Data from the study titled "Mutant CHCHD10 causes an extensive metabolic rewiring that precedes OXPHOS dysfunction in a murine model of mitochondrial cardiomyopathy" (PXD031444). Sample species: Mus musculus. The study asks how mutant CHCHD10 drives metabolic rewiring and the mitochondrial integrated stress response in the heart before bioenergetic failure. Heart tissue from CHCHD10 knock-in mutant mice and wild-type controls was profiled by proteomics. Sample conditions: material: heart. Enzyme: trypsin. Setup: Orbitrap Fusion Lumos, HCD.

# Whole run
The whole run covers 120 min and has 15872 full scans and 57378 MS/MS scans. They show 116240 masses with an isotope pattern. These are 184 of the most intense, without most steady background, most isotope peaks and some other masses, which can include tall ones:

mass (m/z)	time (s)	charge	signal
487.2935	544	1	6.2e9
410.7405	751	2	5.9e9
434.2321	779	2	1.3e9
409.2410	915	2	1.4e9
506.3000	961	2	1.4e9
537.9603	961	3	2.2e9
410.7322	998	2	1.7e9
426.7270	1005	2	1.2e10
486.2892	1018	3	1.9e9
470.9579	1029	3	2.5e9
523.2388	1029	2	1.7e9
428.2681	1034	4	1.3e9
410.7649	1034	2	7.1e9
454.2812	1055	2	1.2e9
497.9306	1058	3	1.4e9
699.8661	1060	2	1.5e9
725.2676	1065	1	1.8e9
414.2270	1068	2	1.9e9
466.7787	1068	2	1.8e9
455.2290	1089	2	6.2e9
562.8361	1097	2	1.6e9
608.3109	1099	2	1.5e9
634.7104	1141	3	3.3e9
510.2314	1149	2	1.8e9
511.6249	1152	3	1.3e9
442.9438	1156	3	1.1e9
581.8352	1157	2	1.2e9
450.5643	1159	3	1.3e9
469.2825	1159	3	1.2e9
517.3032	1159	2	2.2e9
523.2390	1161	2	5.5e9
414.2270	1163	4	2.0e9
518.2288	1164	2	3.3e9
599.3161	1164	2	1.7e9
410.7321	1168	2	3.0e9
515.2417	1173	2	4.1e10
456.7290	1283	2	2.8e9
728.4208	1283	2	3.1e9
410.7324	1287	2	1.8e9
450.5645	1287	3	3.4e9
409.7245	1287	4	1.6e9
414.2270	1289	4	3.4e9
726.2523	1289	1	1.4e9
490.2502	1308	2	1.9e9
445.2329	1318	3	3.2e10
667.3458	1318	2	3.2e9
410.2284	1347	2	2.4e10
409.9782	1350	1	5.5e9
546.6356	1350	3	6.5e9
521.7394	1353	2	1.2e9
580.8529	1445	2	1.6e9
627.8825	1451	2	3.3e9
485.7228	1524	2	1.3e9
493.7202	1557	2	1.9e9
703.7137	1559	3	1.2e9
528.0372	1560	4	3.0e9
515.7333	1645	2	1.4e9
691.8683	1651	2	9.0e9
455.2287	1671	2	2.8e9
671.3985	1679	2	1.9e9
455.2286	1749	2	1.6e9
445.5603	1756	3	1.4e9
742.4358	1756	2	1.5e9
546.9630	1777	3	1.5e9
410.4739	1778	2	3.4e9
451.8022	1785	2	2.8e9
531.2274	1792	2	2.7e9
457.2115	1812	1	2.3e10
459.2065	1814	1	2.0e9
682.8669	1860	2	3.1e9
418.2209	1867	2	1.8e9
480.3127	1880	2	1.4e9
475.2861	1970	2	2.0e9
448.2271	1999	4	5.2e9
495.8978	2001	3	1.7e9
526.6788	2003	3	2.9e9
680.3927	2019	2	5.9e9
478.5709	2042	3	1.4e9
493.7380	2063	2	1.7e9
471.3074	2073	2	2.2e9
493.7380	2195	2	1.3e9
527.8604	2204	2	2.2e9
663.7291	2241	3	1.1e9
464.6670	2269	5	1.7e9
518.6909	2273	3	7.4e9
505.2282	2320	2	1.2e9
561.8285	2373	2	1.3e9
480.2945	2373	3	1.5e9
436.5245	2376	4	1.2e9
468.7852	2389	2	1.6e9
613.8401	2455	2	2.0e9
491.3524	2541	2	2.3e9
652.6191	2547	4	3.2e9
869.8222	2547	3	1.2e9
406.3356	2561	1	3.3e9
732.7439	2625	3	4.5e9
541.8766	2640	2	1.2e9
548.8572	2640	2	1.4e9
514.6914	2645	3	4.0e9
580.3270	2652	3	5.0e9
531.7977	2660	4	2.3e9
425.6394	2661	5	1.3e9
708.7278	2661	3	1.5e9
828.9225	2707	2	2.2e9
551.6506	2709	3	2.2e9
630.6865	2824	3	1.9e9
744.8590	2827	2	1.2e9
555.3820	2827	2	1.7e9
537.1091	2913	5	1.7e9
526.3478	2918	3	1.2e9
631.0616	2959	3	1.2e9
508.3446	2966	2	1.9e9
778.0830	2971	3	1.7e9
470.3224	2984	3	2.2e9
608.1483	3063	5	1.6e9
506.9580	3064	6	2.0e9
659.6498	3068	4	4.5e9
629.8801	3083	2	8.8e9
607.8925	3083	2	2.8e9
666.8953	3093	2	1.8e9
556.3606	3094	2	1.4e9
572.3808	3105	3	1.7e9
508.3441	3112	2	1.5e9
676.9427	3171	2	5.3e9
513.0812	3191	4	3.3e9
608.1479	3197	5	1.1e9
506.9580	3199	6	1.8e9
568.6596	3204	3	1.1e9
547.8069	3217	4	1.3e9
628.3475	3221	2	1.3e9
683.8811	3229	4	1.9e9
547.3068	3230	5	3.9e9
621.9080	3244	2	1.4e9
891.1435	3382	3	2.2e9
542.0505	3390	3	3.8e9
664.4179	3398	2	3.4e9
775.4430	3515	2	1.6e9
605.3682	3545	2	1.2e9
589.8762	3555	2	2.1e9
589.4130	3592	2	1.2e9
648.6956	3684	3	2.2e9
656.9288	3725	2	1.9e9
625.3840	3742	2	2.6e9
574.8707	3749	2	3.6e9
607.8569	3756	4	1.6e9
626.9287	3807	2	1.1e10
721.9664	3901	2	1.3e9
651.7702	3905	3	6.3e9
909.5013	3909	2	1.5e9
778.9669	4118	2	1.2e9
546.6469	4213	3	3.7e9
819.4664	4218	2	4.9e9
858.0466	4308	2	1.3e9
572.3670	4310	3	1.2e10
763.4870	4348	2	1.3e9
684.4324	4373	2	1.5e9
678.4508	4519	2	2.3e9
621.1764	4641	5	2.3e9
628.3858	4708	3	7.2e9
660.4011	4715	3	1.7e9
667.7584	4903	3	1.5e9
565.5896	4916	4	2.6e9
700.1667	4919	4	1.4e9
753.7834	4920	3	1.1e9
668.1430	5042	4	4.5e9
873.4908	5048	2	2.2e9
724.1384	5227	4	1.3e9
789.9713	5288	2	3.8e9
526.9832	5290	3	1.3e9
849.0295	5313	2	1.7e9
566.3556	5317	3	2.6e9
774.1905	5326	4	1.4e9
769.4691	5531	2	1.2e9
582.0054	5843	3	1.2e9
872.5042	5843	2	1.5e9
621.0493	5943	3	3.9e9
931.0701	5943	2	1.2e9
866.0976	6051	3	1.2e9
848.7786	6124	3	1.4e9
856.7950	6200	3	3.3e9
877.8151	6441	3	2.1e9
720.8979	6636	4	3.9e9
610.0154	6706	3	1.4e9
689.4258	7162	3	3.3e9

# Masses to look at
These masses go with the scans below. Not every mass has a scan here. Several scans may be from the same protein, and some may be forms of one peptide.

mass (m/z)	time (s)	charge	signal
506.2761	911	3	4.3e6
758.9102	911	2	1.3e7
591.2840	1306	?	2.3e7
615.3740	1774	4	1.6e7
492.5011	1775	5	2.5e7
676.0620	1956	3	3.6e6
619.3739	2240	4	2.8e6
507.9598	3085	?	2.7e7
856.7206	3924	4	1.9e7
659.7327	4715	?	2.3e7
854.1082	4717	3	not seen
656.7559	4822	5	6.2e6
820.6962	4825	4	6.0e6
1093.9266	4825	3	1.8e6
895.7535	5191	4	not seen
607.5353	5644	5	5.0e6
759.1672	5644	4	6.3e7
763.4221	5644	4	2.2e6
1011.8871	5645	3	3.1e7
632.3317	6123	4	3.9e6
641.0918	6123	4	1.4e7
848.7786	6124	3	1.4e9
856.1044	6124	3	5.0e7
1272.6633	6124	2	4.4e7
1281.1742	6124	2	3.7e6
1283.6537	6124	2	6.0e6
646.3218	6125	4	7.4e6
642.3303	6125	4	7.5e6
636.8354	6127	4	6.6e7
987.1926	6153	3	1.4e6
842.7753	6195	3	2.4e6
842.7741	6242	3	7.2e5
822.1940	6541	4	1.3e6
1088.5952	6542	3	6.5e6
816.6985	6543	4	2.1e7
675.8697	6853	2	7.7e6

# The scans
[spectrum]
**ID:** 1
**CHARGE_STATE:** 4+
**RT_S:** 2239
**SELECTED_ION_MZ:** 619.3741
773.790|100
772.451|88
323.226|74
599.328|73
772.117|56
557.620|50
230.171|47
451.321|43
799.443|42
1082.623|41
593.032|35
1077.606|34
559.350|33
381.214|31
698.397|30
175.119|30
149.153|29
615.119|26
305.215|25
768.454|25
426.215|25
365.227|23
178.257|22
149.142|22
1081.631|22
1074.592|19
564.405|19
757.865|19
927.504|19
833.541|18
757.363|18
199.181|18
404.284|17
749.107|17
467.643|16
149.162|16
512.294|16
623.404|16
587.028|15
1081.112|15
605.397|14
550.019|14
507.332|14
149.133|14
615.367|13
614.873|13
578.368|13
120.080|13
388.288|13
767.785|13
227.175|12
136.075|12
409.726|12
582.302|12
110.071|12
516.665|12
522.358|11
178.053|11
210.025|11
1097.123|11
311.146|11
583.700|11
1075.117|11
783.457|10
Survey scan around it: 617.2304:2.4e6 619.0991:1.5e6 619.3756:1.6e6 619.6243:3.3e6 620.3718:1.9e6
Possible identities:
1) [TMTpro]-K[TMTpro]K[TMTpro]GSSFQTVSALH[Oxidation]R (0.75)
Assignments: 599.328 [y5]; 799.443 [y7]; 593.032 [b8^3+]; 559.350 [b7^3+]; 698.397 [y6]; 175.119 [y1]; 615.119 [precursor-NH3^4+]; 305.215 [cleaved tag]; 927.504 [y8]; 467.643 [b5^3+]; 512.294 [y4]; 615.367 [precursor-NH3^4+ M+1]; 614.873 [precursor-H2O^4+]; 120.080 [F immonium]; 582.302 [y5-NH3]; 110.071 [H immonium]; 516.665 [b6^3+]; 311.146 [y2-NH3]

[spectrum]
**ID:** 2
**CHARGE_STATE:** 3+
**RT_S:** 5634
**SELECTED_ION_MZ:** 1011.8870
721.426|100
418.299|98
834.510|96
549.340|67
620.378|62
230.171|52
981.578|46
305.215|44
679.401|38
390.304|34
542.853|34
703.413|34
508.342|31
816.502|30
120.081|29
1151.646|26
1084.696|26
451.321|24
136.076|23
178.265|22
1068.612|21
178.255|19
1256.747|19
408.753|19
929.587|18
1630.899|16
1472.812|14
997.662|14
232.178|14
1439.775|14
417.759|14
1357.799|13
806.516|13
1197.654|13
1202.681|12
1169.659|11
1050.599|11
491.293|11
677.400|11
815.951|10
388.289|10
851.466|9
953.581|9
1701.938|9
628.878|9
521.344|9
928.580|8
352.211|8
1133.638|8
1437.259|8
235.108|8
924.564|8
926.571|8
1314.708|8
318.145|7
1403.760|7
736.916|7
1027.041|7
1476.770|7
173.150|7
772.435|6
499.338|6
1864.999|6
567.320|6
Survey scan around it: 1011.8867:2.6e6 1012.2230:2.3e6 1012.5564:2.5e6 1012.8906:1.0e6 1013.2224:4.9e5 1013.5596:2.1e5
Possible identities:
1) [TMTpro]-LMATLFSTYASADTGDSGK[TMTpro]GK[TMTpro] (0.99)
Assignments: 721.426 [b4]; 418.299 [b1]; 834.510 [b5]; 549.340 [b2]; 620.378 [b3]; 981.578 [b6]; 305.215 [cleaved tag]; 679.401 [y8^2+]; 390.304 [a1]; 542.853 [y5^2+]; 703.413 [b4-H2O]; 508.342 [y2]; 816.502 [b5-H2O]; 120.081 [F immonium]; 1151.646 [b8-H2O]; 1084.696 [y5]; 451.321 [y1]; 136.076 [Y immonium]; 1068.612 [b7]; 1256.747 [y7]; 1630.899 [y11]; 1472.812 [y9]; 997.662 [y4]; 1357.799 [y8]; 806.516 [a5]; 1169.659 [b8]; 1050.599 [b7-H2O]; 815.951 [y11^2+]; 851.466 [y12^2+]; 953.581 [a6]; 1701.938 [y12]; 628.878 [y7^2+]; 521.344 [a2]; 235.108 [internal FS]; 1314.708 [b9-H2O]; 1403.760 [b10]; 736.916 [y9^2+]; 1027.041 [y15^2+]; 772.435 [y10^2+]; 499.338 [y4^2+]; 1864.999 [y13]

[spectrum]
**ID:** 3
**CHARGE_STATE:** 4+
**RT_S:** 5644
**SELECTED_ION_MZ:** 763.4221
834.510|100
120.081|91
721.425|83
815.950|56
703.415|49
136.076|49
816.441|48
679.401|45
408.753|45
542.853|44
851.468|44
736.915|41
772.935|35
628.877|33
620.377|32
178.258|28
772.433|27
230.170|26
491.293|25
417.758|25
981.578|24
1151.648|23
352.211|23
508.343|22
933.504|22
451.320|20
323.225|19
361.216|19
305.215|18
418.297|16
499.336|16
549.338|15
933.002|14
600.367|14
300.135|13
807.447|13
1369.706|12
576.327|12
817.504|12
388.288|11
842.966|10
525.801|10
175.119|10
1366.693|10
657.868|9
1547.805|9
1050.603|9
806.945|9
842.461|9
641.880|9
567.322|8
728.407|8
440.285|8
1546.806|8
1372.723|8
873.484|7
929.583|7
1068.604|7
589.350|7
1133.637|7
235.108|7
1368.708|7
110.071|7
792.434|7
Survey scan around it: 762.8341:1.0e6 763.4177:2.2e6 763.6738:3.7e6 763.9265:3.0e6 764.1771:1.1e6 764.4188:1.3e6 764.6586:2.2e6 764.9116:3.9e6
Possible identities:
1) [TMTpro]-LM[Oxidation]ATLFSTYASADTGDSGK[TMTpro]GK[TMTpro] with an M+1 precursor (0.90)
Assignments: 120.081 [F immonium]; 815.950 [y11^2+]; 136.076 [Y immonium]; 679.401 [y8^2+]; 542.853 [y5^2+]; 851.468 [y12^2+]; 736.915 [y9^2+]; 772.935 [y10^2+ M+1]; 628.877 [y7^2+]; 772.433 [y10^2+]; 508.343 [y2]; 933.504 [y13^2+ M+1]; 451.320 [y1]; 305.215 [cleaved tag]; 418.297 [b1]; 499.336 [y4^2+]; 933.002 [y13^2+]; 600.367 [y6^2+]; 807.447 [y11-H2O^2+ M+1]; 842.966 [y12-H2O^2+ M+1]; 806.945 [y11-H2O^2+]; 842.461 [y12-H2O^2+]; 728.407 [y9-NH3^2+]

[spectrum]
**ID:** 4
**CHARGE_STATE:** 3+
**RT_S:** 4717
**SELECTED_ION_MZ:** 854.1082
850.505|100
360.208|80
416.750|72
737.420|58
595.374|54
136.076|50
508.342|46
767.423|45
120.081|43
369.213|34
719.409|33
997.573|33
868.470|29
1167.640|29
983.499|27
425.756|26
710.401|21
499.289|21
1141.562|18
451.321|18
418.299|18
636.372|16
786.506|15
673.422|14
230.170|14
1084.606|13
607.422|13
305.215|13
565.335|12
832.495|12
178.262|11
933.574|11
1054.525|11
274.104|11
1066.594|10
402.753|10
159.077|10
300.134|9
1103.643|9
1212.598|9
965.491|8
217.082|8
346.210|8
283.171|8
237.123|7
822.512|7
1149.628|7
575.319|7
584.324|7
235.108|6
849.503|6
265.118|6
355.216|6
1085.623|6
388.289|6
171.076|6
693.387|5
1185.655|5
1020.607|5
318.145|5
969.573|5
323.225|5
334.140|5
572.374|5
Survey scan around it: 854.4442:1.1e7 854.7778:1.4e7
Compared with scan 2, the neutral mass is about 473.34 Da lighter. The peaks in common include that scan's b1, y1 and y2.
Possible identities:
1) [TMTpro]-LM[Oxidation]ATLFSTYASADTGDSGK[TMTpro] (0.99)
Assignments: 850.505 [b5]; 737.420 [b4]; 595.374 [y3]; 136.076 [Y immonium]; 508.342 [y2]; 767.423 [y5]; 120.081 [F immonium]; 719.409 [b4-H2O]; 997.573 [b6]; 868.470 [y6]; 1167.640 [b8-H2O]; 983.499 [y7]; 710.401 [y4]; 1141.562 [y9]; 451.321 [y1]; 418.299 [b1]; 636.372 [b3]; 786.506 [b5-CH4SO]; 673.422 [b4-CH4SO]; 1084.606 [b7]; 305.215 [cleaved tag]; 565.335 [b2]; 832.495 [b5-H2O]; 933.574 [b6-CH4SO]; 274.104 [internal SAD]; 1066.594 [b7-H2O]; 159.077 [internal AS]; 1212.598 [y10]; 965.491 [y7-H2O]; 217.082 [internal DT]; 237.123 [internal TY-CO]; 822.512 [a5]; 235.108 [internal FS]; 265.118 [internal TY]; 1185.655 [b8]; 1020.607 [b7-CH4SO]; 969.573 [a6]; 572.374 [b3-CH4SO]

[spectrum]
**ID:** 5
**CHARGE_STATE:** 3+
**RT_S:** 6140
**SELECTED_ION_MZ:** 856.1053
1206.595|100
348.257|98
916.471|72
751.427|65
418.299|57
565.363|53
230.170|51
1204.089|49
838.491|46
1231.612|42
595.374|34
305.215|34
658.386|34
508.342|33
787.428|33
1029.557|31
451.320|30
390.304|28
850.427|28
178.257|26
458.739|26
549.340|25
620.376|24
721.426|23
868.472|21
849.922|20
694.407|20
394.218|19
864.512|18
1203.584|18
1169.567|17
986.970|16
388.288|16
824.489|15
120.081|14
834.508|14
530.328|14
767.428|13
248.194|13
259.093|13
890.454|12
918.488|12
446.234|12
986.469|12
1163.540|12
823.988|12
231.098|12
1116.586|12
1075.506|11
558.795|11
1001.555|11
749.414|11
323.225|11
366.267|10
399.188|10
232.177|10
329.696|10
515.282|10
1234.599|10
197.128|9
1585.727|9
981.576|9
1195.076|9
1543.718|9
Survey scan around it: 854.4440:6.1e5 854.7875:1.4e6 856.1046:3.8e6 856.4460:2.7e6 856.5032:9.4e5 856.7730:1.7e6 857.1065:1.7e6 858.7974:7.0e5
Compared with scan 4, this peptide measures about 5.99 Da heavier. The peaks in common include that scan's b1, y1, y2, y3, y5 and y6.
Possible identities:
1) [TMTpro]-LMATLFSTYASADTGDSGK[TMTpro] plus a sodium ion in place of a proton (+21.982 Da), site not determined (0.90)
Assignments: 418.299 [b1]; 595.374 [y3]; 305.215 [cleaved tag]; 508.342 [y2]; 451.320 [y1]; 390.304 [a1]; 850.427 [precursor-NH3^3+]; 549.340 [b2]; 620.376 [b3]; 721.426 [b4]; 868.472 [y6]; 120.081 [F immonium]; 834.508 [b5]; 767.428 [y5]; 1163.540 [y9]; 749.414 [y5-H2O]; 1585.727 [y13]; 981.576 [b6]

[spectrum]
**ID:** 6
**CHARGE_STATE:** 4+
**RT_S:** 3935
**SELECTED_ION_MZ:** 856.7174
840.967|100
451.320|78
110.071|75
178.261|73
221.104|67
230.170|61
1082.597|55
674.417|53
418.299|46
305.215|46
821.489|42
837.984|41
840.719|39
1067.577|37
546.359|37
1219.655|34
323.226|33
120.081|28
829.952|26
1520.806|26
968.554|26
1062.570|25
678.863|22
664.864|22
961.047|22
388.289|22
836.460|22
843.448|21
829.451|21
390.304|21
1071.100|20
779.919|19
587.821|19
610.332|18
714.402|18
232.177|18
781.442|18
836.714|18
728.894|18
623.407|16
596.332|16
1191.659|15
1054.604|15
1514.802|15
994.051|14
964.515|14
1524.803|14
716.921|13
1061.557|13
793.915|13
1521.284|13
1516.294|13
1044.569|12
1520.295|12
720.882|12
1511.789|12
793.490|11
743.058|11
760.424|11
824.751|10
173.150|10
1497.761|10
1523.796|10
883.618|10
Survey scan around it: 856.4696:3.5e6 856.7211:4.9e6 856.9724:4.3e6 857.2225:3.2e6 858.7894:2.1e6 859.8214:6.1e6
Possible identities:
1) [TMTpro]-LQQFFNHHM[Oxidation]FVLEQEEYK[TMTpro]K[TMTpro] (0.99)
Assignments: 840.967 [precursor-CH4SO^4+ M+1]; 451.320 [y1]; 110.071 [H immonium]; 1082.597 [b6]; 674.417 [b3]; 418.299 [b1]; 305.215 [cleaved tag]; 821.489 [b4]; 837.984 [y8^2+]; 840.719 [precursor-CH4SO^4+]; 546.359 [b2]; 1219.655 [b7]; 120.081 [F immonium]; 968.554 [b5]; 678.863 [b8^2+]; 961.047 [y10^2+]; 390.304 [a1]; 610.332 [b7^2+]; 781.442 [y7^2+]; 1191.659 [a7]; 1054.604 [a6]; 716.921 [y6^2+]; 793.490 [a4]; 883.618 [y2]

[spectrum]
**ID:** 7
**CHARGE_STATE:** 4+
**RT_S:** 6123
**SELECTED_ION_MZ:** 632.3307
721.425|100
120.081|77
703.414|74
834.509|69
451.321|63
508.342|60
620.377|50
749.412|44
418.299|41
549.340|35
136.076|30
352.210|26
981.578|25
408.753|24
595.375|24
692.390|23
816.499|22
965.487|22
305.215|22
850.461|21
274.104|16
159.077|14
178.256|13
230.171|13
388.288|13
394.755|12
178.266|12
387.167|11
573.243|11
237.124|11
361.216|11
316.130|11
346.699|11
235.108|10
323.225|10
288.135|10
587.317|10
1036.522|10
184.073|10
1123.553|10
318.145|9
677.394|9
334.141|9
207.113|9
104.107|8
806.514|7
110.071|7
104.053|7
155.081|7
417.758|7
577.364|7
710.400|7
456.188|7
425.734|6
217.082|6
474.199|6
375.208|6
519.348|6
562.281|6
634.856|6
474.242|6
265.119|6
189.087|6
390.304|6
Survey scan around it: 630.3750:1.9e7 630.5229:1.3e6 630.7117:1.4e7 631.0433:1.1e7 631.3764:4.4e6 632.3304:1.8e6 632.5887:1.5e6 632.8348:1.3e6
Compared with scan 4, the neutral mass is about 34.01 Da lighter. The peaks in common include that scan's b1, y1, y2 and y3.
Possible identities:
1) [TMTpro]-LMATLFSTYASADTGD[Dehydrated]SGK[TMTpro] (0.85)
Assignments: 721.425 [b4]; 120.081 [F immonium]; 703.414 [b4-H2O]; 834.509 [b5]; 451.321 [y1]; 508.342 [y2]; 620.377 [b3]; 749.412 [y5]; 418.299 [b1]; 549.340 [b2]; 136.076 [Y immonium]; 981.578 [b6]; 595.375 [y3]; 692.390 [y4]; 816.499 [b5-H2O]; 965.487 [y7]; 305.215 [cleaved tag]; 850.461 [y6]; 274.104 [internal SAD]; 159.077 [internal AS]; 237.124 [internal TY-CO]; 346.699 [y4^2+]; 235.108 [internal FS]; 1036.522 [y8]; 1123.553 [y9]; 207.113 [internal FS-CO]; 806.514 [a5]; 104.053 [M immonium]; 577.364 [y3-H2O]; 425.734 [y6^2+]; 217.082 [internal DT]; 375.208 [y5^2+]; 562.281 [y9^2+]; 474.242 [y7-H2O^2+]; 265.119 [internal TY]; 189.087 [internal ST]; 390.304 [a1]

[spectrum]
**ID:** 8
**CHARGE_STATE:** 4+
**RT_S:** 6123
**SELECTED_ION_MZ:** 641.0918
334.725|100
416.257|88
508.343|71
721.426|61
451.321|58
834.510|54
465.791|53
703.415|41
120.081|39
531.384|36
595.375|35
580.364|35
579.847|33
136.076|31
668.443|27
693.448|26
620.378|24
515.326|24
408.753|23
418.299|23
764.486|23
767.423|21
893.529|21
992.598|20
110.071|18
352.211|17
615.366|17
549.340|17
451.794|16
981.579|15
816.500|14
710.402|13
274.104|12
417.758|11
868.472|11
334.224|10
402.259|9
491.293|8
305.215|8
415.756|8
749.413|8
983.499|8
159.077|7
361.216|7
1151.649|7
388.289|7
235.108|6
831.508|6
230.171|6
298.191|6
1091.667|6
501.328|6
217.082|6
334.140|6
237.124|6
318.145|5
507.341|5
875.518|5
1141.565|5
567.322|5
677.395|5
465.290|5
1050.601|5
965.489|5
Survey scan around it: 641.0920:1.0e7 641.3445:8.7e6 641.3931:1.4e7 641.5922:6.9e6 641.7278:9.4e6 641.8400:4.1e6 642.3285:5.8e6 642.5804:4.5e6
Possible identities:
1) [TMTpro]-LM[Oxidation]ATLFSTYASADTGDSGK[TMTpro] with an M+1 precursor (0.90)
Assignments: 508.343 [y2]; 451.321 [y1]; 120.081 [F immonium]; 595.375 [y3]; 136.076 [Y immonium]; 418.299 [b1]; 767.423 [y5]; 710.402 [y4]; 274.104 [internal SAD]; 868.472 [y6]; 305.215 [cleaved tag]; 749.413 [y5-H2O]; 983.499 [y7]; 298.191 [y3^2+]; 1141.565 [y9]; 965.489 [y7-H2O]

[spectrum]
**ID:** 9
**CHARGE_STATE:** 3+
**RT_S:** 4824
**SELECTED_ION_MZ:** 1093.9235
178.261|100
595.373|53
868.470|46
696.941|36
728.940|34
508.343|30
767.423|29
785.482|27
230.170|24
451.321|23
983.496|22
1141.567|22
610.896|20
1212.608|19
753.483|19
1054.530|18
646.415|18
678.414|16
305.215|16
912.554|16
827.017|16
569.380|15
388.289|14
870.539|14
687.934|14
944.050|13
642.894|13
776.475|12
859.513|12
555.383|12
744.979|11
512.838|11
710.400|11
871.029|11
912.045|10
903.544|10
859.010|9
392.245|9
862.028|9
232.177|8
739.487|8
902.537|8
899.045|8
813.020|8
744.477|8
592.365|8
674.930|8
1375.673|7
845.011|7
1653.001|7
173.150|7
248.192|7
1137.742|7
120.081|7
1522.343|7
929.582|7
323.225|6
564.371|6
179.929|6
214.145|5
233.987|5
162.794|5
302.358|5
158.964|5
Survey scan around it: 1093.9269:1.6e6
Against scan 4, the neutral mass is about 719.45 Da heavier. Shared peaks include that scan's y2, y3, y4, y5, y6, y7, y9 and y10. Shifted by that mass: that scan's b1 to 1137.742 (b5 here).
Possible identities:
1) [TMTpro]-SSLK[TMTpro]LM[Oxidation]ATLFSTYASADTGDSGK[TMTpro] (0.99)
Assignments: 595.373 [y3]; 868.470 [y6]; 728.940 [b8^2+]; 508.343 [y2]; 767.423 [y5]; 785.482 [b9^2+]; 451.321 [y1]; 983.496 [y7]; 1141.567 [y9]; 1212.608 [y10]; 1054.530 [y8]; 678.414 [b7^2+]; 305.215 [cleaved tag]; 569.380 [b5^2+]; 944.050 [b12-H2O^2+]; 642.894 [b6^2+]; 776.475 [b9-H2O^2+]; 859.513 [b10^2+ M+1]; 512.838 [b4^2+]; 710.400 [y4]; 859.010 [b10^2+]; 392.245 [b1]; 902.537 [b11^2+]; 592.365 [b3]; 1375.673 [y11]; 1137.742 [b5]; 120.081 [F immonium]; 564.371 [a3]

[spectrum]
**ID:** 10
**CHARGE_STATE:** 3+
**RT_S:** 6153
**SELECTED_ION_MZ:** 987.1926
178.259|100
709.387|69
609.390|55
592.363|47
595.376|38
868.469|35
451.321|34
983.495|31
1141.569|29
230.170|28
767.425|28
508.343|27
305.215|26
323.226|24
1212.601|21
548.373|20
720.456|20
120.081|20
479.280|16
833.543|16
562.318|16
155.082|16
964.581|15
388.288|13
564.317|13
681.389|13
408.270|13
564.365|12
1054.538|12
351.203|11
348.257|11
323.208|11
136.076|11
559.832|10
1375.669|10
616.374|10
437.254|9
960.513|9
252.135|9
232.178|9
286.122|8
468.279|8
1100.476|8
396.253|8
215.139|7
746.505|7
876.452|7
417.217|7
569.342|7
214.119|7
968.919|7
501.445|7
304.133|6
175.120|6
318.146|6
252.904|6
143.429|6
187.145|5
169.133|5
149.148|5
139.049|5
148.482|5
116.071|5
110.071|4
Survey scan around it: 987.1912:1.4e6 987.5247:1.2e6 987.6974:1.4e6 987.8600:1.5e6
Relative to scan 9, this peptide measures about 320.19 Da lighter. Shared peaks include scan 9's y3, y5, y6, y7, y8, y9, y10 and y11.
Possible identities:
1) SSLK[TMTpro]LMATLFSTYASADTGDSGK[TMTpro] (0.99)
Assignments: 595.376 [y3]; 868.469 [y6]; 451.321 [y1]; 983.495 [y7]; 1141.569 [y9]; 767.425 [y5]; 508.343 [y2]; 305.215 [cleaved tag]; 1212.601 [y10]; 720.456 [b4]; 120.081 [F immonium]; 833.543 [b5]; 964.581 [b6]; 408.270 [b5-H2O^2+]; 1054.538 [y8]; 136.076 [Y immonium]; 559.832 [b8-H2O^2+]; 1375.669 [y11]; 616.374 [b9-H2O^2+]; 286.122 [internal MAT-H2O]; 417.217 [internal LMAT]; 304.133 [internal MAT]

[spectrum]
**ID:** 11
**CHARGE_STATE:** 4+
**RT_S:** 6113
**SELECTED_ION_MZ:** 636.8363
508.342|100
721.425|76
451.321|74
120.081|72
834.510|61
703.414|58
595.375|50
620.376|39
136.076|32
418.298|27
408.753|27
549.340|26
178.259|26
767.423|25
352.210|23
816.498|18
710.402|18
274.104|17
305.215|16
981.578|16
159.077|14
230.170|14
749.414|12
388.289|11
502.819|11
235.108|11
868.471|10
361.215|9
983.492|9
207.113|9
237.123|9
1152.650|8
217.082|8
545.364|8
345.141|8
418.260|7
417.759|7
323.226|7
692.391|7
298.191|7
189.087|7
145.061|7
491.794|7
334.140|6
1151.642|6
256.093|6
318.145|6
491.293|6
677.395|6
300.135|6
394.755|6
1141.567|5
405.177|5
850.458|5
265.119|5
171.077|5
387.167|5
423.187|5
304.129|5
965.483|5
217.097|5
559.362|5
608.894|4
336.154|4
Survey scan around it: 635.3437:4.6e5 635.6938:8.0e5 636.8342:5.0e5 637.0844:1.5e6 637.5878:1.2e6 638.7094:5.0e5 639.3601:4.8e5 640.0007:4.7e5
Relative to scan 4, this peptide measures about 15.99 Da lighter. Recurring here: that scan's y1, y2, y3, y4, y5, y6, y7 and y9. Moved by the same mass: that scan's b2 to 549.340, b3 to 620.376, b4 to 721.425, b5 to 834.510, b6 to 981.578.
Possible identities:
1) [TMTpro]-LMATLFSTYASADTGDSGK[TMTpro] (0.99)
Assignments: 508.342 [y2]; 721.425 [b4]; 451.321 [y1]; 120.081 [F immonium]; 834.510 [b5]; 703.414 [b4-H2O]; 595.375 [y3]; 620.376 [b3]; 136.076 [Y immonium]; 418.298 [b1]; 549.340 [b2]; 767.423 [y5]; 816.498 [b5-H2O]; 710.402 [y4]; 274.104 [internal SAD]; 305.215 [cleaved tag]; 981.578 [b6]; 159.077 [internal AS]; 749.414 [y5-H2O]; 235.108 [internal FS]; 868.471 [y6]; 983.492 [y7]; 207.113 [internal FS-CO]; 237.123 [internal TY-CO]; 1152.650 [b8-H2O M+1]; 217.082 [internal DT]; 345.141 [internal ASAD]; 692.391 [y4-H2O]; 298.191 [y3^2+]; 189.087 [internal ST]; 145.061 [internal SG]; 1151.642 [b8-H2O]; 256.093 [internal SAD-H2O]; 318.145 [internal FST-H2O]; 1141.567 [y9]; 850.458 [y6-H2O]; 265.119 [internal TY]; 171.077 [internal ST-H2O]; 423.187 [internal STYA]; 965.483 [y7-H2O]; 217.097 [internal FS-H2O]; 336.154 [internal FST]

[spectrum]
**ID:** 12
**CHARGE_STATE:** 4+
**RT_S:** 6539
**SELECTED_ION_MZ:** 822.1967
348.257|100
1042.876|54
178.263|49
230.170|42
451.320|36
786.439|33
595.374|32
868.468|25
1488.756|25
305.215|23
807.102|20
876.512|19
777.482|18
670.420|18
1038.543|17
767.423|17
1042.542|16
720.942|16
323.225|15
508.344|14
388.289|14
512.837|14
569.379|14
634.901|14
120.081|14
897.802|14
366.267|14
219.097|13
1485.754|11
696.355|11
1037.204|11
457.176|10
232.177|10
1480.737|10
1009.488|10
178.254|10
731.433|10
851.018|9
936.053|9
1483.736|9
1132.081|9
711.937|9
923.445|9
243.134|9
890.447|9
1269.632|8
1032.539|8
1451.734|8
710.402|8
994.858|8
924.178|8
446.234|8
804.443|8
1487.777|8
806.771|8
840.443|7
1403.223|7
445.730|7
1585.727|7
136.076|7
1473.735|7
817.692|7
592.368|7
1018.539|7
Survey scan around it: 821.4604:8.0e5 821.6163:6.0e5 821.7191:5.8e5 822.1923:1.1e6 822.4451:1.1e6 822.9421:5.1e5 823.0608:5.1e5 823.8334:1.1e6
Compared with scan 10, the neutral mass is about 326.20 Da heavier. Shared peaks include scan 10's y1, y2, y3, y5 and y6.
Possible identities:
1) [TMTpro]-SSLK[TMTpro]LMATLFSTYASADTGDSGK[TMTpro] + a sodium ion in place of a proton (+21.982 Da) (site open) (0.90)
Assignments: 451.320 [y1]; 595.374 [y3]; 868.468 [y6]; 305.215 [cleaved tag]; 777.482 [b9^2+]; 670.420 [b7^2+]; 767.423 [y5]; 720.942 [b8^2+]; 508.344 [y2]; 512.837 [b4^2+]; 569.379 [b5^2+]; 634.901 [b6^2+]; 120.081 [F immonium]; 1009.488 [y17^2+]; 851.018 [b10^2+]; 936.053 [b12-H2O^2+]; 711.937 [b8-H2O^2+]; 923.445 [y15^2+]; 710.402 [y4]; 1585.727 [y13]; 136.076 [Y immonium]; 817.692 [precursor-H2O^4+]; 592.368 [b3]

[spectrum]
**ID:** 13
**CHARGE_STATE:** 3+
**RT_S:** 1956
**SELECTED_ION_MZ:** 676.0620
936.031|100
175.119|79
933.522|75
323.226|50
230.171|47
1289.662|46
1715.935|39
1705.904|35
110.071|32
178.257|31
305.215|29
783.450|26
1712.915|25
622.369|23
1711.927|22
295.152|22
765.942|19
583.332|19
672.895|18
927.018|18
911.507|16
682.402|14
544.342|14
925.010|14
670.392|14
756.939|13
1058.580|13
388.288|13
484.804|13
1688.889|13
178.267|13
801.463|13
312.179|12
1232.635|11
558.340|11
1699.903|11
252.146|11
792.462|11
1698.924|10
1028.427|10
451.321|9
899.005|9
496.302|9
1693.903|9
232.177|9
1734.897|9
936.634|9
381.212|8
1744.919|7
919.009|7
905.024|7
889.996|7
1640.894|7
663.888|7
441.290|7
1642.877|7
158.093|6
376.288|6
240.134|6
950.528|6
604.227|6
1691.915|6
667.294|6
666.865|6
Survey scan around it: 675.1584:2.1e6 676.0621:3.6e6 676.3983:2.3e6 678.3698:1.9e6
Possible identities:
1) [TMTpro]-K[TMTpro]GSSFQTVSALHR (0.99)
Assignments: 175.119 [y1]; 1289.662 [y12]; 110.071 [H immonium]; 305.215 [cleaved tag]; 783.450 [y7]; 622.369 [b6^2+]; 295.152 [y2-NH3]; 765.942 [b9^2+]; 583.332 [y5]; 672.895 [b7^2+]; 911.507 [y8]; 682.402 [y6]; 670.392 [precursor-NH3^3+]; 756.939 [b9-H2O^2+]; 1058.580 [y9]; 484.804 [b4^2+]; 801.463 [b10^2+]; 312.179 [y2]; 1232.635 [y11]; 558.340 [b5^2+]; 792.462 [b10-H2O^2+]; 496.302 [y4]; 663.888 [b7-H2O^2+]; 441.290 [b3^2+]; 158.093 [y1-NH3]

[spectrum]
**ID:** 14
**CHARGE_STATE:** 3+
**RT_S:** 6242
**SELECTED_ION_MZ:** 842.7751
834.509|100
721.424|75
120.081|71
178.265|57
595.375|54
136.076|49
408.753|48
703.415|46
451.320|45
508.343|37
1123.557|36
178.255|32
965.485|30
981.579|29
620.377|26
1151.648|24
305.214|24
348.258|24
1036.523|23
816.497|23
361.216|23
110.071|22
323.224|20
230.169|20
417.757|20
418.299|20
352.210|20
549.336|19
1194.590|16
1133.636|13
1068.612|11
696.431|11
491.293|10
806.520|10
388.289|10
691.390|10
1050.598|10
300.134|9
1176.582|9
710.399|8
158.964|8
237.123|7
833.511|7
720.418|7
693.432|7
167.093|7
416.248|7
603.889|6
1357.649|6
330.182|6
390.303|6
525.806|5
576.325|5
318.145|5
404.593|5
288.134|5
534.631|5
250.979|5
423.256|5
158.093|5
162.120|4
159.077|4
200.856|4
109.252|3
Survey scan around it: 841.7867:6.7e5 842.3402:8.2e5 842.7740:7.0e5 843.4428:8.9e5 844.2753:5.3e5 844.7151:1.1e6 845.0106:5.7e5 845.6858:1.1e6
Possible identities:
1) [TMTpro]-LMATLFSTYASAD[Dehydrated]TGDSGK[TMTpro] (0.45)
2) [TMTpro]-LMATLFSTYASADT[Dehydrated]GDSGK[TMTpro] (0.35)
These differ only in where the modification sits.
Assignments (first sequence): 834.509 [b5]; 721.424 [b4]; 120.081 [F immonium]; 595.375 [y3]; 136.076 [Y immonium]; 703.415 [b4-H2O]; 451.320 [y1]; 508.343 [y2]; 1123.557 [y9]; 965.485 [y7]; 981.579 [b6]; 620.377 [b3]; 1151.648 [b8-H2O]; 305.214 [cleaved tag]; 1036.523 [y8]; 816.497 [b5-H2O]; 418.299 [b1]; 549.336 [b2]; 1194.590 [y10]; 1068.612 [b7]; 1050.598 [b7-H2O]; 1176.582 [y10-H2O]; 710.399 [y4]; 693.432 [a4]; 1357.649 [y11]; 390.303 [a1]; 159.077 [internal AS]

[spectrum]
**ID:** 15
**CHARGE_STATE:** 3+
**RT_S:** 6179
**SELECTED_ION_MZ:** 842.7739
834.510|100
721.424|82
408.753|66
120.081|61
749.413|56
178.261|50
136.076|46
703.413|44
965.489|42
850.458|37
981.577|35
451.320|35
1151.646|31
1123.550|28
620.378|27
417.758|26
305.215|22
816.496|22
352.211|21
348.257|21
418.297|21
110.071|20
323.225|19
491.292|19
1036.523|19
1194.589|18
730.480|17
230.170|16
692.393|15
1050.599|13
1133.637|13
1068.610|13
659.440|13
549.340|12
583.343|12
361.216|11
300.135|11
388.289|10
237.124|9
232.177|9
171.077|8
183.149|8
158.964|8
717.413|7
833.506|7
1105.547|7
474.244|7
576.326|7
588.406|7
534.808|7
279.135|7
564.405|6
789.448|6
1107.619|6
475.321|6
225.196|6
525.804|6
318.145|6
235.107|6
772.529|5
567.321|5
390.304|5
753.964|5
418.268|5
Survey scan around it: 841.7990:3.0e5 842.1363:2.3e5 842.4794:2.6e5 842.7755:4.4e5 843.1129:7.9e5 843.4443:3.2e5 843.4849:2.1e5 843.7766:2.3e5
The same neutral mass as scan 7, at another charge. Shared peaks include scan 7's b6, y1, y4, y5, y6, y7, y8 and y9.
Possible identities:
1) [TMTpro]-LMATLFSTYASADTGD[Dehydrated]SGK[TMTpro] (0.60)
2) [TMTpro]-LMATLFSTYASADTGDS[Dehydrated]GK[TMTpro] (0.30)
These differ only in where the modification sits.
Assignments (first sequence): 834.510 [b5]; 721.424 [b4]; 120.081 [F immonium]; 749.413 [y5]; 136.076 [Y immonium]; 703.413 [b4-H2O]; 965.489 [y7]; 850.458 [y6]; 981.577 [b6]; 451.320 [y1]; 1151.646 [b8-H2O]; 1123.550 [y9]; 620.378 [b3]; 305.215 [cleaved tag]; 816.496 [b5-H2O]; 418.297 [b1]; 1036.523 [y8]; 1194.589 [y10]; 692.393 [y4]; 1050.599 [b7-H2O]; 1068.610 [b7]; 549.340 [b2]; 1105.547 [y9-H2O]; 474.244 [y7-H2O^2+]; 235.107 [internal FS]; 390.304 [a1]

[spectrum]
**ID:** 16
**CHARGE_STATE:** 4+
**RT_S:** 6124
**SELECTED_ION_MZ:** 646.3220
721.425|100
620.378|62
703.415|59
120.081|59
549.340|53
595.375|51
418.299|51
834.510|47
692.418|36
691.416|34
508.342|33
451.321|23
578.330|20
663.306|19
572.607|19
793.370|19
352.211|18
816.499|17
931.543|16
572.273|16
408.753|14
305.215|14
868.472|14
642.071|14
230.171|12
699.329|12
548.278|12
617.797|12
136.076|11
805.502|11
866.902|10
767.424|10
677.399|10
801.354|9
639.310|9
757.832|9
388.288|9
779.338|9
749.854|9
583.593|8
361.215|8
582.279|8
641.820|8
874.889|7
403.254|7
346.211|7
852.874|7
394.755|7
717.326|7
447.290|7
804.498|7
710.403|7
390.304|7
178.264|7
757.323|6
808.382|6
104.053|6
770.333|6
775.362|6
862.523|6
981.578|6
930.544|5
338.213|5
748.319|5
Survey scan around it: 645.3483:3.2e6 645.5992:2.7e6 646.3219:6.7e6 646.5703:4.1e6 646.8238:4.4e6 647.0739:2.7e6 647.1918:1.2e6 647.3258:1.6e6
Compared with scan 11, the neutral mass is about 37.94 Da heavier. Recurring here: scan 11's b5, b6, y1, y2, y3, y4, y5 and y6.
Possible identities:
1) [TMTpro]-LMATLFSTYASADTGDSGK[TMTpro] plus a calcium ion in place of two protons (+37.947 Da), site not determined (0.90)
Assignments: 721.425 [b4]; 620.378 [b3]; 703.415 [b4-H2O]; 120.081 [F immonium]; 549.340 [b2]; 595.375 [y3]; 418.299 [b1]; 834.510 [b5]; 508.342 [y2]; 451.321 [y1]; 816.499 [b5-H2O]; 305.215 [cleaved tag]; 868.472 [y6]; 642.071 [precursor-NH3^4+]; 136.076 [Y immonium]; 767.424 [y5]; 801.354 [y13^2+]; 757.832 [y12^2+]; 641.820 [precursor-H2O^4+]; 874.889 [y14^2+]; 710.403 [y4]; 390.304 [a1]; 104.053 [M immonium]; 981.578 [b6]

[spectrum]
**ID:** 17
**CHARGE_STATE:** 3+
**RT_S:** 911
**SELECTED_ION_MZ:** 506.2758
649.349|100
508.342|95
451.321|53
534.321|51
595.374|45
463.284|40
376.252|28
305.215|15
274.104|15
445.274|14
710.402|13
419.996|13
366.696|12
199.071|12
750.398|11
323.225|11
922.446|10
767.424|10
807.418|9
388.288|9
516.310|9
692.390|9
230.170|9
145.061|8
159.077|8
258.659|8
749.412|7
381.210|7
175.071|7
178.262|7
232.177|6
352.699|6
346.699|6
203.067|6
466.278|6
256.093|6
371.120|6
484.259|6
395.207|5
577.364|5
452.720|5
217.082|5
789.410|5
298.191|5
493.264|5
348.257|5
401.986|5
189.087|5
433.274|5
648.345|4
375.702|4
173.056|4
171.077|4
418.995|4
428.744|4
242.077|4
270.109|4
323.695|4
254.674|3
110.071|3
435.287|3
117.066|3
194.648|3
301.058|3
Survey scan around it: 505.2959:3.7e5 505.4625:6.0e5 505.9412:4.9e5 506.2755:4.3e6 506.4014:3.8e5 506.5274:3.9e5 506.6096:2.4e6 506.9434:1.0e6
Against scan 11, the neutral mass is about 1027.51 Da lighter. Recurring here: scan 11's y1, y2, y3, y3^2+, y4 and y5.
Possible identities:
1) [TMTpro]-ASADTGDSGK[TMTpro] (0.99)
Assignments: 649.349 [b4]; 508.342 [y2]; 451.321 [y1]; 534.321 [b3]; 595.374 [y3]; 463.284 [b2]; 376.252 [b1]; 305.215 [cleaved tag]; 274.104 [internal SAD]; 445.274 [b2-H2O]; 710.402 [y4]; 199.071 [internal DT-H2O]; 750.398 [b5]; 922.446 [b7]; 767.424 [y5]; 807.418 [b6]; 516.310 [b3-H2O]; 692.390 [y4-H2O]; 145.061 [internal SG]; 159.077 [internal SA]; 749.412 [y5-H2O]; 175.071 [internal DS-CO]; 346.699 [y4-H2O^2+]; 203.067 [internal DS]; 256.093 [internal SAD-H2O]; 577.364 [y3-H2O]; 217.082 [internal DT]; 789.410 [b6-H2O]; 298.191 [y3^2+]; 348.257 [a1]; 189.087 [internal DT-CO]; 375.702 [y5-NH3^2+]; 173.056 [internal GD]; 254.674 [y2^2+]; 435.287 [a2]; 117.066 [internal SG-CO]

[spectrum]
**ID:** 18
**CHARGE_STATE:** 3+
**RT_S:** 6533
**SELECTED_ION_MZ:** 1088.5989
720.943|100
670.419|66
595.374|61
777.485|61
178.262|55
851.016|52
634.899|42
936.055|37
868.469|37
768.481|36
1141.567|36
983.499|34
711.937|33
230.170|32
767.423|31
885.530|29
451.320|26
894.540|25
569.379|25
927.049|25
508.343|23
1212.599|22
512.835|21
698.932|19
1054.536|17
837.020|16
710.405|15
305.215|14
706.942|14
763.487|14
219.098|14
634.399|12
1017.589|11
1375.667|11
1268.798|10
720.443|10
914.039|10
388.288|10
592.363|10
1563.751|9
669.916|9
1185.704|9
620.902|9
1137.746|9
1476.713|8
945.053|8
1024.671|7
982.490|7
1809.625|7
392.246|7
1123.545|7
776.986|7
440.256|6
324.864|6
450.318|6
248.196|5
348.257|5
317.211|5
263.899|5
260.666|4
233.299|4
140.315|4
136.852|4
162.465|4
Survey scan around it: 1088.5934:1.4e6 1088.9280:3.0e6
Relative to scan 10, the neutral mass is about 304.22 Da heavier. The peaks in common include scan 10's y3, y5, y6, y7, y8, y9, y10 and y11. Moved by the same mass: scan 10's b4 to 1024.671, b5 to 1137.746, b6 to 1268.798.
Possible identities:
1) [TMTpro]-SSLK[TMTpro]LMATLFSTYASADTGDSGK[TMTpro] (0.99)
Assignments: 720.943 [b8^2+]; 670.419 [b7^2+]; 595.374 [y3]; 777.485 [b9^2+]; 851.016 [b10^2+]; 634.899 [b6^2+]; 936.055 [b12-H2O^2+]; 868.469 [y6]; 768.481 [b9-H2O^2+]; 1141.567 [y9]; 983.499 [y7]; 711.937 [b8-H2O^2+]; 767.423 [y5]; 885.530 [b11-H2O^2+]; 451.320 [y1]; 894.540 [b11^2+]; 569.379 [b5^2+]; 508.343 [y2]; 1212.599 [y10]; 512.835 [b4^2+]; 1054.536 [y8]; 710.405 [y4]; 305.215 [cleaved tag]; 1017.589 [b13-H2O^2+]; 1375.667 [y11]; 1268.798 [b6]; 592.363 [b3]; 1563.751 [y13]; 1137.746 [b5]; 1476.713 [y12]; 945.053 [b12^2+]; 1024.671 [b4]; 392.246 [b1]; 1123.545 [y9-H2O]

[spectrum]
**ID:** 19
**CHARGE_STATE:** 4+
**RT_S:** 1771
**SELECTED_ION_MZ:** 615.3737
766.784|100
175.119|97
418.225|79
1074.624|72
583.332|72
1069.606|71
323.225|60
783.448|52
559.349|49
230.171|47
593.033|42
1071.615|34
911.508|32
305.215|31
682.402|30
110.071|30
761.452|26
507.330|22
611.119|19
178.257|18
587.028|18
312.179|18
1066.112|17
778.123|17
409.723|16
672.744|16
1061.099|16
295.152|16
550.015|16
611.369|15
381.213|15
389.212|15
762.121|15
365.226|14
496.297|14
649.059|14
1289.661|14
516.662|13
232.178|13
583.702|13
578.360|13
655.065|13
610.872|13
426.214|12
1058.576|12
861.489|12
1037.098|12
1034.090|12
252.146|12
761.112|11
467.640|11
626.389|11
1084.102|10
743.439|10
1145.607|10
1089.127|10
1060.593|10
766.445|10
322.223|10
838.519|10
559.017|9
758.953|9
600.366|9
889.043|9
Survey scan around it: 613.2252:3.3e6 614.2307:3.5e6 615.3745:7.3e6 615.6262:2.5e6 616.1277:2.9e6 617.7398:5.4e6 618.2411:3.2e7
Relative to scan 13, the neutral mass is about 432.30 Da heavier. Shared peaks include that scan's y2, y4, y5, y6, y7, y8, y9 and y12. Moved by the same mass, divided by the ion's charge: scan 13's b6^2+ to 838.519 (b7^2+ here), b7^2+ to 889.043 (b8^2+ here).
Possible identities:
1) [TMTpro]-K[TMTpro]K[TMTpro]GSSFQTVSALHR (0.99)
Assignments: 175.119 [y1]; 583.332 [y5]; 783.448 [y7]; 559.349 [b7^3+]; 593.033 [b8^3+]; 911.508 [y8]; 305.215 [cleaved tag]; 682.402 [y6]; 110.071 [H immonium]; 611.119 [precursor-NH3^4+]; 312.179 [y2]; 295.152 [y2-NH3]; 611.369 [precursor-NH3^4+ M+1]; 762.121 [b13^3+]; 496.297 [y4]; 1289.661 [y12]; 516.662 [b6^3+]; 655.065 [b10^3+]; 610.872 [precursor-H2O^4+]; 1058.576 [y9]; 861.489 [y13^2+]; 467.640 [b5^3+]; 1145.607 [y10]; 838.519 [b7^2+]; 889.043 [b8^2+]

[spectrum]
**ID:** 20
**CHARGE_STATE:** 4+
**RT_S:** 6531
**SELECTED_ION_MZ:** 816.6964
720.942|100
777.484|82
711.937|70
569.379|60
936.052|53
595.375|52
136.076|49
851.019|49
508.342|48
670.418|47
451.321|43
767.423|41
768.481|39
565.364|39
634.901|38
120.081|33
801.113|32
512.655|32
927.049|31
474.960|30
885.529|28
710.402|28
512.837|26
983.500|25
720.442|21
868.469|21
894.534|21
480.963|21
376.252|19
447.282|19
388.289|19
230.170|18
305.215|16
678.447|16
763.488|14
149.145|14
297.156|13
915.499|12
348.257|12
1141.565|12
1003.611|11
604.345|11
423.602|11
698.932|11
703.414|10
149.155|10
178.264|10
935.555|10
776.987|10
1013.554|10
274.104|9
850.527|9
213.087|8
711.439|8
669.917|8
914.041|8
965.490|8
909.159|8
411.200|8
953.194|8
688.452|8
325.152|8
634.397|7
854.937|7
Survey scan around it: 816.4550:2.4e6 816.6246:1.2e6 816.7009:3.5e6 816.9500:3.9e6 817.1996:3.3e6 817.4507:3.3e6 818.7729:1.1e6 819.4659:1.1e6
The same neutral mass as scan 18, at another charge and at about the same time. Shared peaks include that scan's y1, y2, y3, y4, y5, y6, y7 and y9.
Possible identities:
1) [TMTpro]-SSLK[TMTpro]LMATLFSTYASADTGDSGK[TMTpro] (0.99)
Assignments: 720.942 [b8^2+]; 777.484 [b9^2+]; 711.937 [b8-H2O^2+]; 569.379 [b5^2+]; 936.052 [b12-H2O^2+]; 595.375 [y3]; 136.076 [Y immonium]; 851.019 [b10^2+]; 508.342 [y2]; 670.418 [b7^2+]; 451.321 [y1]; 767.423 [y5]; 768.481 [b9-H2O^2+]; 634.901 [b6^2+]; 120.081 [F immonium]; 885.529 [b11-H2O^2+]; 710.402 [y4]; 512.837 [b4^2+]; 983.500 [y7]; 868.469 [y6]; 894.534 [b11^2+]; 305.215 [cleaved tag]; 1141.565 [y9]; 274.104 [internal SAD]; 965.490 [y7-H2O]

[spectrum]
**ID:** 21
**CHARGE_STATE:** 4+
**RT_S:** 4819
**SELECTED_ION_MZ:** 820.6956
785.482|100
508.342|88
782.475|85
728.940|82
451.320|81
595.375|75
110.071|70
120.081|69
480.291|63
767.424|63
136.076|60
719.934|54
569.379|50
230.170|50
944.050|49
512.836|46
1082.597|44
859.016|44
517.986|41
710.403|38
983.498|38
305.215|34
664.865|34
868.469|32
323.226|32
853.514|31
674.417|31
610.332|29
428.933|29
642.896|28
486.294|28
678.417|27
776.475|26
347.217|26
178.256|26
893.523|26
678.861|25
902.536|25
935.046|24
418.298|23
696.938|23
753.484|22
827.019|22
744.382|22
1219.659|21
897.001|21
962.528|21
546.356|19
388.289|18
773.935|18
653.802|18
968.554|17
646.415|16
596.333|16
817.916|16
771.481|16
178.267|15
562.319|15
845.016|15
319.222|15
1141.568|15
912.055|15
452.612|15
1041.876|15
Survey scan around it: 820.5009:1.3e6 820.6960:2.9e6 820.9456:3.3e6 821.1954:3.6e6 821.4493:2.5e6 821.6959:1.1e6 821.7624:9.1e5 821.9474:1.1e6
Same neutral mass as scan 9, at another charge and at about the same time. Shared peaks include that scan's y1, y2, y3, y4, y5, y6, y7 and y9.
Possible identities:
1) [TMTpro]-SSLK[TMTpro]LM[Oxidation]ATLFSTYASADTGDSGK[TMTpro] (0.99)
Assignments: 785.482 [b9^2+]; 508.342 [y2]; 728.940 [b8^2+]; 451.320 [y1]; 595.375 [y3]; 120.081 [F immonium]; 767.424 [y5]; 136.076 [Y immonium]; 719.934 [b8-H2O^2+]; 569.379 [b5^2+]; 944.050 [b12-H2O^2+]; 512.836 [b4^2+]; 859.016 [b10^2+]; 710.403 [y4]; 983.498 [y7]; 305.215 [cleaved tag]; 868.469 [y6]; 642.896 [b6^2+]; 678.417 [b7^2+]; 776.475 [b9-H2O^2+]; 893.523 [b11-H2O^2+]; 902.536 [b11^2+]; 1141.568 [y9]

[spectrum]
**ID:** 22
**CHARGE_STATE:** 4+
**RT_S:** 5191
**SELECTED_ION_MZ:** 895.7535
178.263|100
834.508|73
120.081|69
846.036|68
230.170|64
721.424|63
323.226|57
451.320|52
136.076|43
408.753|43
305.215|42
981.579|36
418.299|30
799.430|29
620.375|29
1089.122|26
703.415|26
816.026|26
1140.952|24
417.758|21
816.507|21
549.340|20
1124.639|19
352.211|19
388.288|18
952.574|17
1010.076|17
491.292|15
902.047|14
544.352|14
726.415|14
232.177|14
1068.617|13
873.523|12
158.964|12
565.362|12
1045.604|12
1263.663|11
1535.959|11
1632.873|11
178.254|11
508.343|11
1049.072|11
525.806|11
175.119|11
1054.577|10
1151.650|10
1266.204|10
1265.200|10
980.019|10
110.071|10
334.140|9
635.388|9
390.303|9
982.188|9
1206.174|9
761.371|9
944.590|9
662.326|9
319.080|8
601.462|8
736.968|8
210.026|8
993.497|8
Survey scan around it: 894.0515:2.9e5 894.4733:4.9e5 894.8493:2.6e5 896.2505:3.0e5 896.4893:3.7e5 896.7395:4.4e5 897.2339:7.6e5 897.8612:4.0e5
Against scan 2, this peptide measures about 546.35 Da heavier. The peaks in common include scan 2's b2, b3, b4, b5, b6, b7, y1 and y2. Moved by the same mass, divided by the ion's charge: that scan's y5^2+ to 816.026 (y8^2+ here), y7^2+ to 902.047 (y10^2+ here), y8^2+ to 952.574 (y11^2+ here), y9^2+ to 1010.076 (y12^2+ here), y10^2+ to 1045.604 (y13^2+ here).
Possible identities:
1) [TMTpro]-LMATLFSTYASADTGDSGK[TMTpro]GK[TMTpro]GGK[TMTpro] (0.99)
Assignments: 834.508 [b5]; 120.081 [F immonium]; 721.424 [b4]; 451.320 [y1]; 136.076 [Y immonium]; 305.215 [cleaved tag]; 981.579 [b6]; 418.299 [b1]; 620.375 [b3]; 1089.122 [y14^2+]; 703.415 [b4-H2O]; 816.026 [y8^2+]; 816.507 [b5-H2O]; 549.340 [b2]; 1124.639 [y15^2+]; 952.574 [y11^2+]; 1010.076 [y12^2+]; 902.047 [y10^2+]; 544.352 [y8^3+]; 726.415 [y14^3+]; 1068.617 [b7]; 565.362 [y3]; 1045.604 [y13^2+]; 1263.663 [b19^2+]; 508.343 [y2]; 1151.650 [b8-H2O]; 635.388 [y11^3+]; 390.303 [a1]; 1206.174 [y16^2+]

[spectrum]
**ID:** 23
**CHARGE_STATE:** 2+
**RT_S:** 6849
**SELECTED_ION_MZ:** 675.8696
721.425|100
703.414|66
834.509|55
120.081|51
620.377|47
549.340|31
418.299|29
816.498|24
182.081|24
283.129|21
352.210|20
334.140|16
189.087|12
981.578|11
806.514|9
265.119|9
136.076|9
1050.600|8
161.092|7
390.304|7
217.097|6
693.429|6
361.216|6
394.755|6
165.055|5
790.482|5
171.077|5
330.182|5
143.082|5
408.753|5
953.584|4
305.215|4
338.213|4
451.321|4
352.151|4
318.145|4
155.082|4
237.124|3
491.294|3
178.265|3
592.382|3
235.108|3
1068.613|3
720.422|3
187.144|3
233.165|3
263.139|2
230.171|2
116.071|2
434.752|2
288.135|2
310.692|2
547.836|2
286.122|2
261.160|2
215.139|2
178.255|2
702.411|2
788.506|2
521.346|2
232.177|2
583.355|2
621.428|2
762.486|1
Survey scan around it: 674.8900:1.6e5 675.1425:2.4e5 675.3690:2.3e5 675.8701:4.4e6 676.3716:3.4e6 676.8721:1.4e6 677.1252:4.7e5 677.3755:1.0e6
Compared with scan 11, the neutral mass is about 1193.59 Da lighter. The peaks in common include that scan's b1, b2, b3, b4, b5 and b6.
Possible identities:
1) [TMTpro]-LMATLFSTY (0.99)
Assignments: 721.425 [b4]; 703.414 [b4-H2O]; 834.509 [b5]; 120.081 [F immonium]; 620.377 [b3]; 549.340 [b2]; 418.299 [b1]; 816.498 [b5-H2O]; 182.081 [y1]; 283.129 [y2]; 189.087 [internal ST]; 981.578 [b6]; 806.514 [a5]; 265.119 [y2-H2O]; 136.076 [Y immonium]; 1050.600 [b7-H2O]; 161.092 [internal ST-CO]; 390.304 [a1]; 217.097 [internal FS-H2O]; 693.429 [a4]; 171.077 [internal ST-H2O]; 953.584 [a6]; 305.215 [cleaved tag]; 352.151 [y3-H2O]; 592.382 [a3]; 235.108 [internal FS]; 1068.613 [b7]; 187.144 [internal TL-CO]; 233.165 [internal LF-CO]; 261.160 [internal LF]; 215.139 [internal TL]; 521.346 [a2]

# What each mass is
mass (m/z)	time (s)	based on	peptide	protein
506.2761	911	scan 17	[TMTpro]-ASADTGDSGK[TMTpro]	Myh6
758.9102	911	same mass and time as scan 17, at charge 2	[TMTpro]-ASADTGDSGK[TMTpro]	Myh6
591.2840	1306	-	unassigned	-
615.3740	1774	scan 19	[TMTpro]-K[TMTpro]K[TMTpro]GSSFQTVSALHR	Myh6 (or a close relative)
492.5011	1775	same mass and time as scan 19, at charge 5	[TMTpro]-K[TMTpro]K[TMTpro]GSSFQTVSALHR	Myh6 (or a close relative)
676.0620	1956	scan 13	[TMTpro]-K[TMTpro]GSSFQTVSALHR	Myh6 (or a close relative)
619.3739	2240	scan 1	[TMTpro]-K[TMTpro]K[TMTpro]GSSFQTVSALH[Oxidation]R (uncertain)	Myh6 (or a close relative), if the peptide is right
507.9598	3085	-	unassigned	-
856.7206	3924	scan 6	[TMTpro]-LQQFFNHHM[Oxidation]FVLEQEEYK[TMTpro]K[TMTpro]	Myh6 (or a close relative)
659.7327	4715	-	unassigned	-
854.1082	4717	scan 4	[TMTpro]-LM[Oxidation]ATLFSTYASADTGDSGK[TMTpro]	Myh6
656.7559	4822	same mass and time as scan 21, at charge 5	[TMTpro]-SSLK[TMTpro]LM[Oxidation]ATLFSTYASADTGDSGK[TMTpro]	Myh6
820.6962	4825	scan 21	[TMTpro]-SSLK[TMTpro]LM[Oxidation]ATLFSTYASADTGDSGK[TMTpro]	Myh6
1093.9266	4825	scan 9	[TMTpro]-SSLK[TMTpro]LM[Oxidation]ATLFSTYASADTGDSGK[TMTpro]	Myh6
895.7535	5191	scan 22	[TMTpro]-LMATLFSTYASADTGDSGK[TMTpro]GK[TMTpro]GGK[TMTpro]	Myh6
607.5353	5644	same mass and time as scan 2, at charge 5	[TMTpro]-LMATLFSTYASADTGDSGK[TMTpro]GK[TMTpro]	Myh6
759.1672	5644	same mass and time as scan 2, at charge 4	[TMTpro]-LMATLFSTYASADTGDSGK[TMTpro]GK[TMTpro]	Myh6
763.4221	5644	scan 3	[TMTpro]-LM[Oxidation]ATLFSTYASADTGDSGK[TMTpro]GK[TMTpro] with an M+1 precursor	Myh6
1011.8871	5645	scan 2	[TMTpro]-LMATLFSTYASADTGDSGK[TMTpro]GK[TMTpro]	Myh6
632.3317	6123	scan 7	[TMTpro]-LMATLFSTYASADTGD[Dehydrated]SGK[TMTpro]	Myh6
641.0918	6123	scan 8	[TMTpro]-LM[Oxidation]ATLFSTYASADTGDSGK[TMTpro] with an M+1 precursor	Myh6
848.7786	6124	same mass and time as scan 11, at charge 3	[TMTpro]-LMATLFSTYASADTGDSGK[TMTpro]	Myh6
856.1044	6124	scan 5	[TMTpro]-LMATLFSTYASADTGDSGK[TMTpro], carrying a sodium ion in place of a proton (+21.982 Da) at an undetermined site	Myh6
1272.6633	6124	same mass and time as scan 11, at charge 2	[TMTpro]-LMATLFSTYASADTGDSGK[TMTpro]	Myh6
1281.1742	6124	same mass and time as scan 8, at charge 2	[TMTpro]-LM[Oxidation]ATLFSTYASADTGDSGK[TMTpro] with an M+1 precursor	Myh6
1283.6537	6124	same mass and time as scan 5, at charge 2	[TMTpro]-LMATLFSTYASADTGDSGK[TMTpro] and a sodium ion in place of a proton (+21.982 Da), position not fixed by the fragments	Myh6
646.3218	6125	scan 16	[TMTpro]-LMATLFSTYASADTGDSGK[TMTpro] plus a calcium ion in place of two protons (+37.947 Da), site not determined	Myh6
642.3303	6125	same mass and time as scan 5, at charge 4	[TMTpro]-LMATLFSTYASADTGDSGK[TMTpro] with a sodium ion in place of a proton (+21.982 Da); the site is not settled	Myh6
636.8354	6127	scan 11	[TMTpro]-LMATLFSTYASADTGDSGK[TMTpro]	Myh6
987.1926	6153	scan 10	SSLK[TMTpro]LMATLFSTYASADTGDSGK[TMTpro]	Myh6
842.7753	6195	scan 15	[TMTpro]-LMATLFSTYASADTGD[Dehydrated]SGK[TMTpro] (site uncertain)	Myh6
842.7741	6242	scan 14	[TMTpro]-LMATLFSTYASAD[Dehydrated]TGDSGK[TMTpro] (site uncertain)	Myh6
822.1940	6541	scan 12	[TMTpro]-SSLK[TMTpro]LMATLFSTYASADTGDSGK[TMTpro] with a sodium ion in place of a proton (+21.982 Da); the site is not settled	Myh6
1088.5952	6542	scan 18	[TMTpro]-SSLK[TMTpro]LMATLFSTYASADTGDSGK[TMTpro]	Myh6
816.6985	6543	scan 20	[TMTpro]-SSLK[TMTpro]LMATLFSTYASADTGDSGK[TMTpro]	Myh6
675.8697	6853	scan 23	[TMTpro]-LMATLFSTY	Myh6

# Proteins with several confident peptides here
- Scans 2, 3, 4, 5, 6, 7, 8, 9, 10, 11, 12, 13, 14, 15, 16, 17, 18, 19, 20, 21, 22 and 23: 9 peptides of Myosin-6 (Myh6, Q02566). These scans cover residues 486-504 and 613-654 of its 1938 residues. 3 of the peptides could also come from a close relative. Scan 1 may belong here too.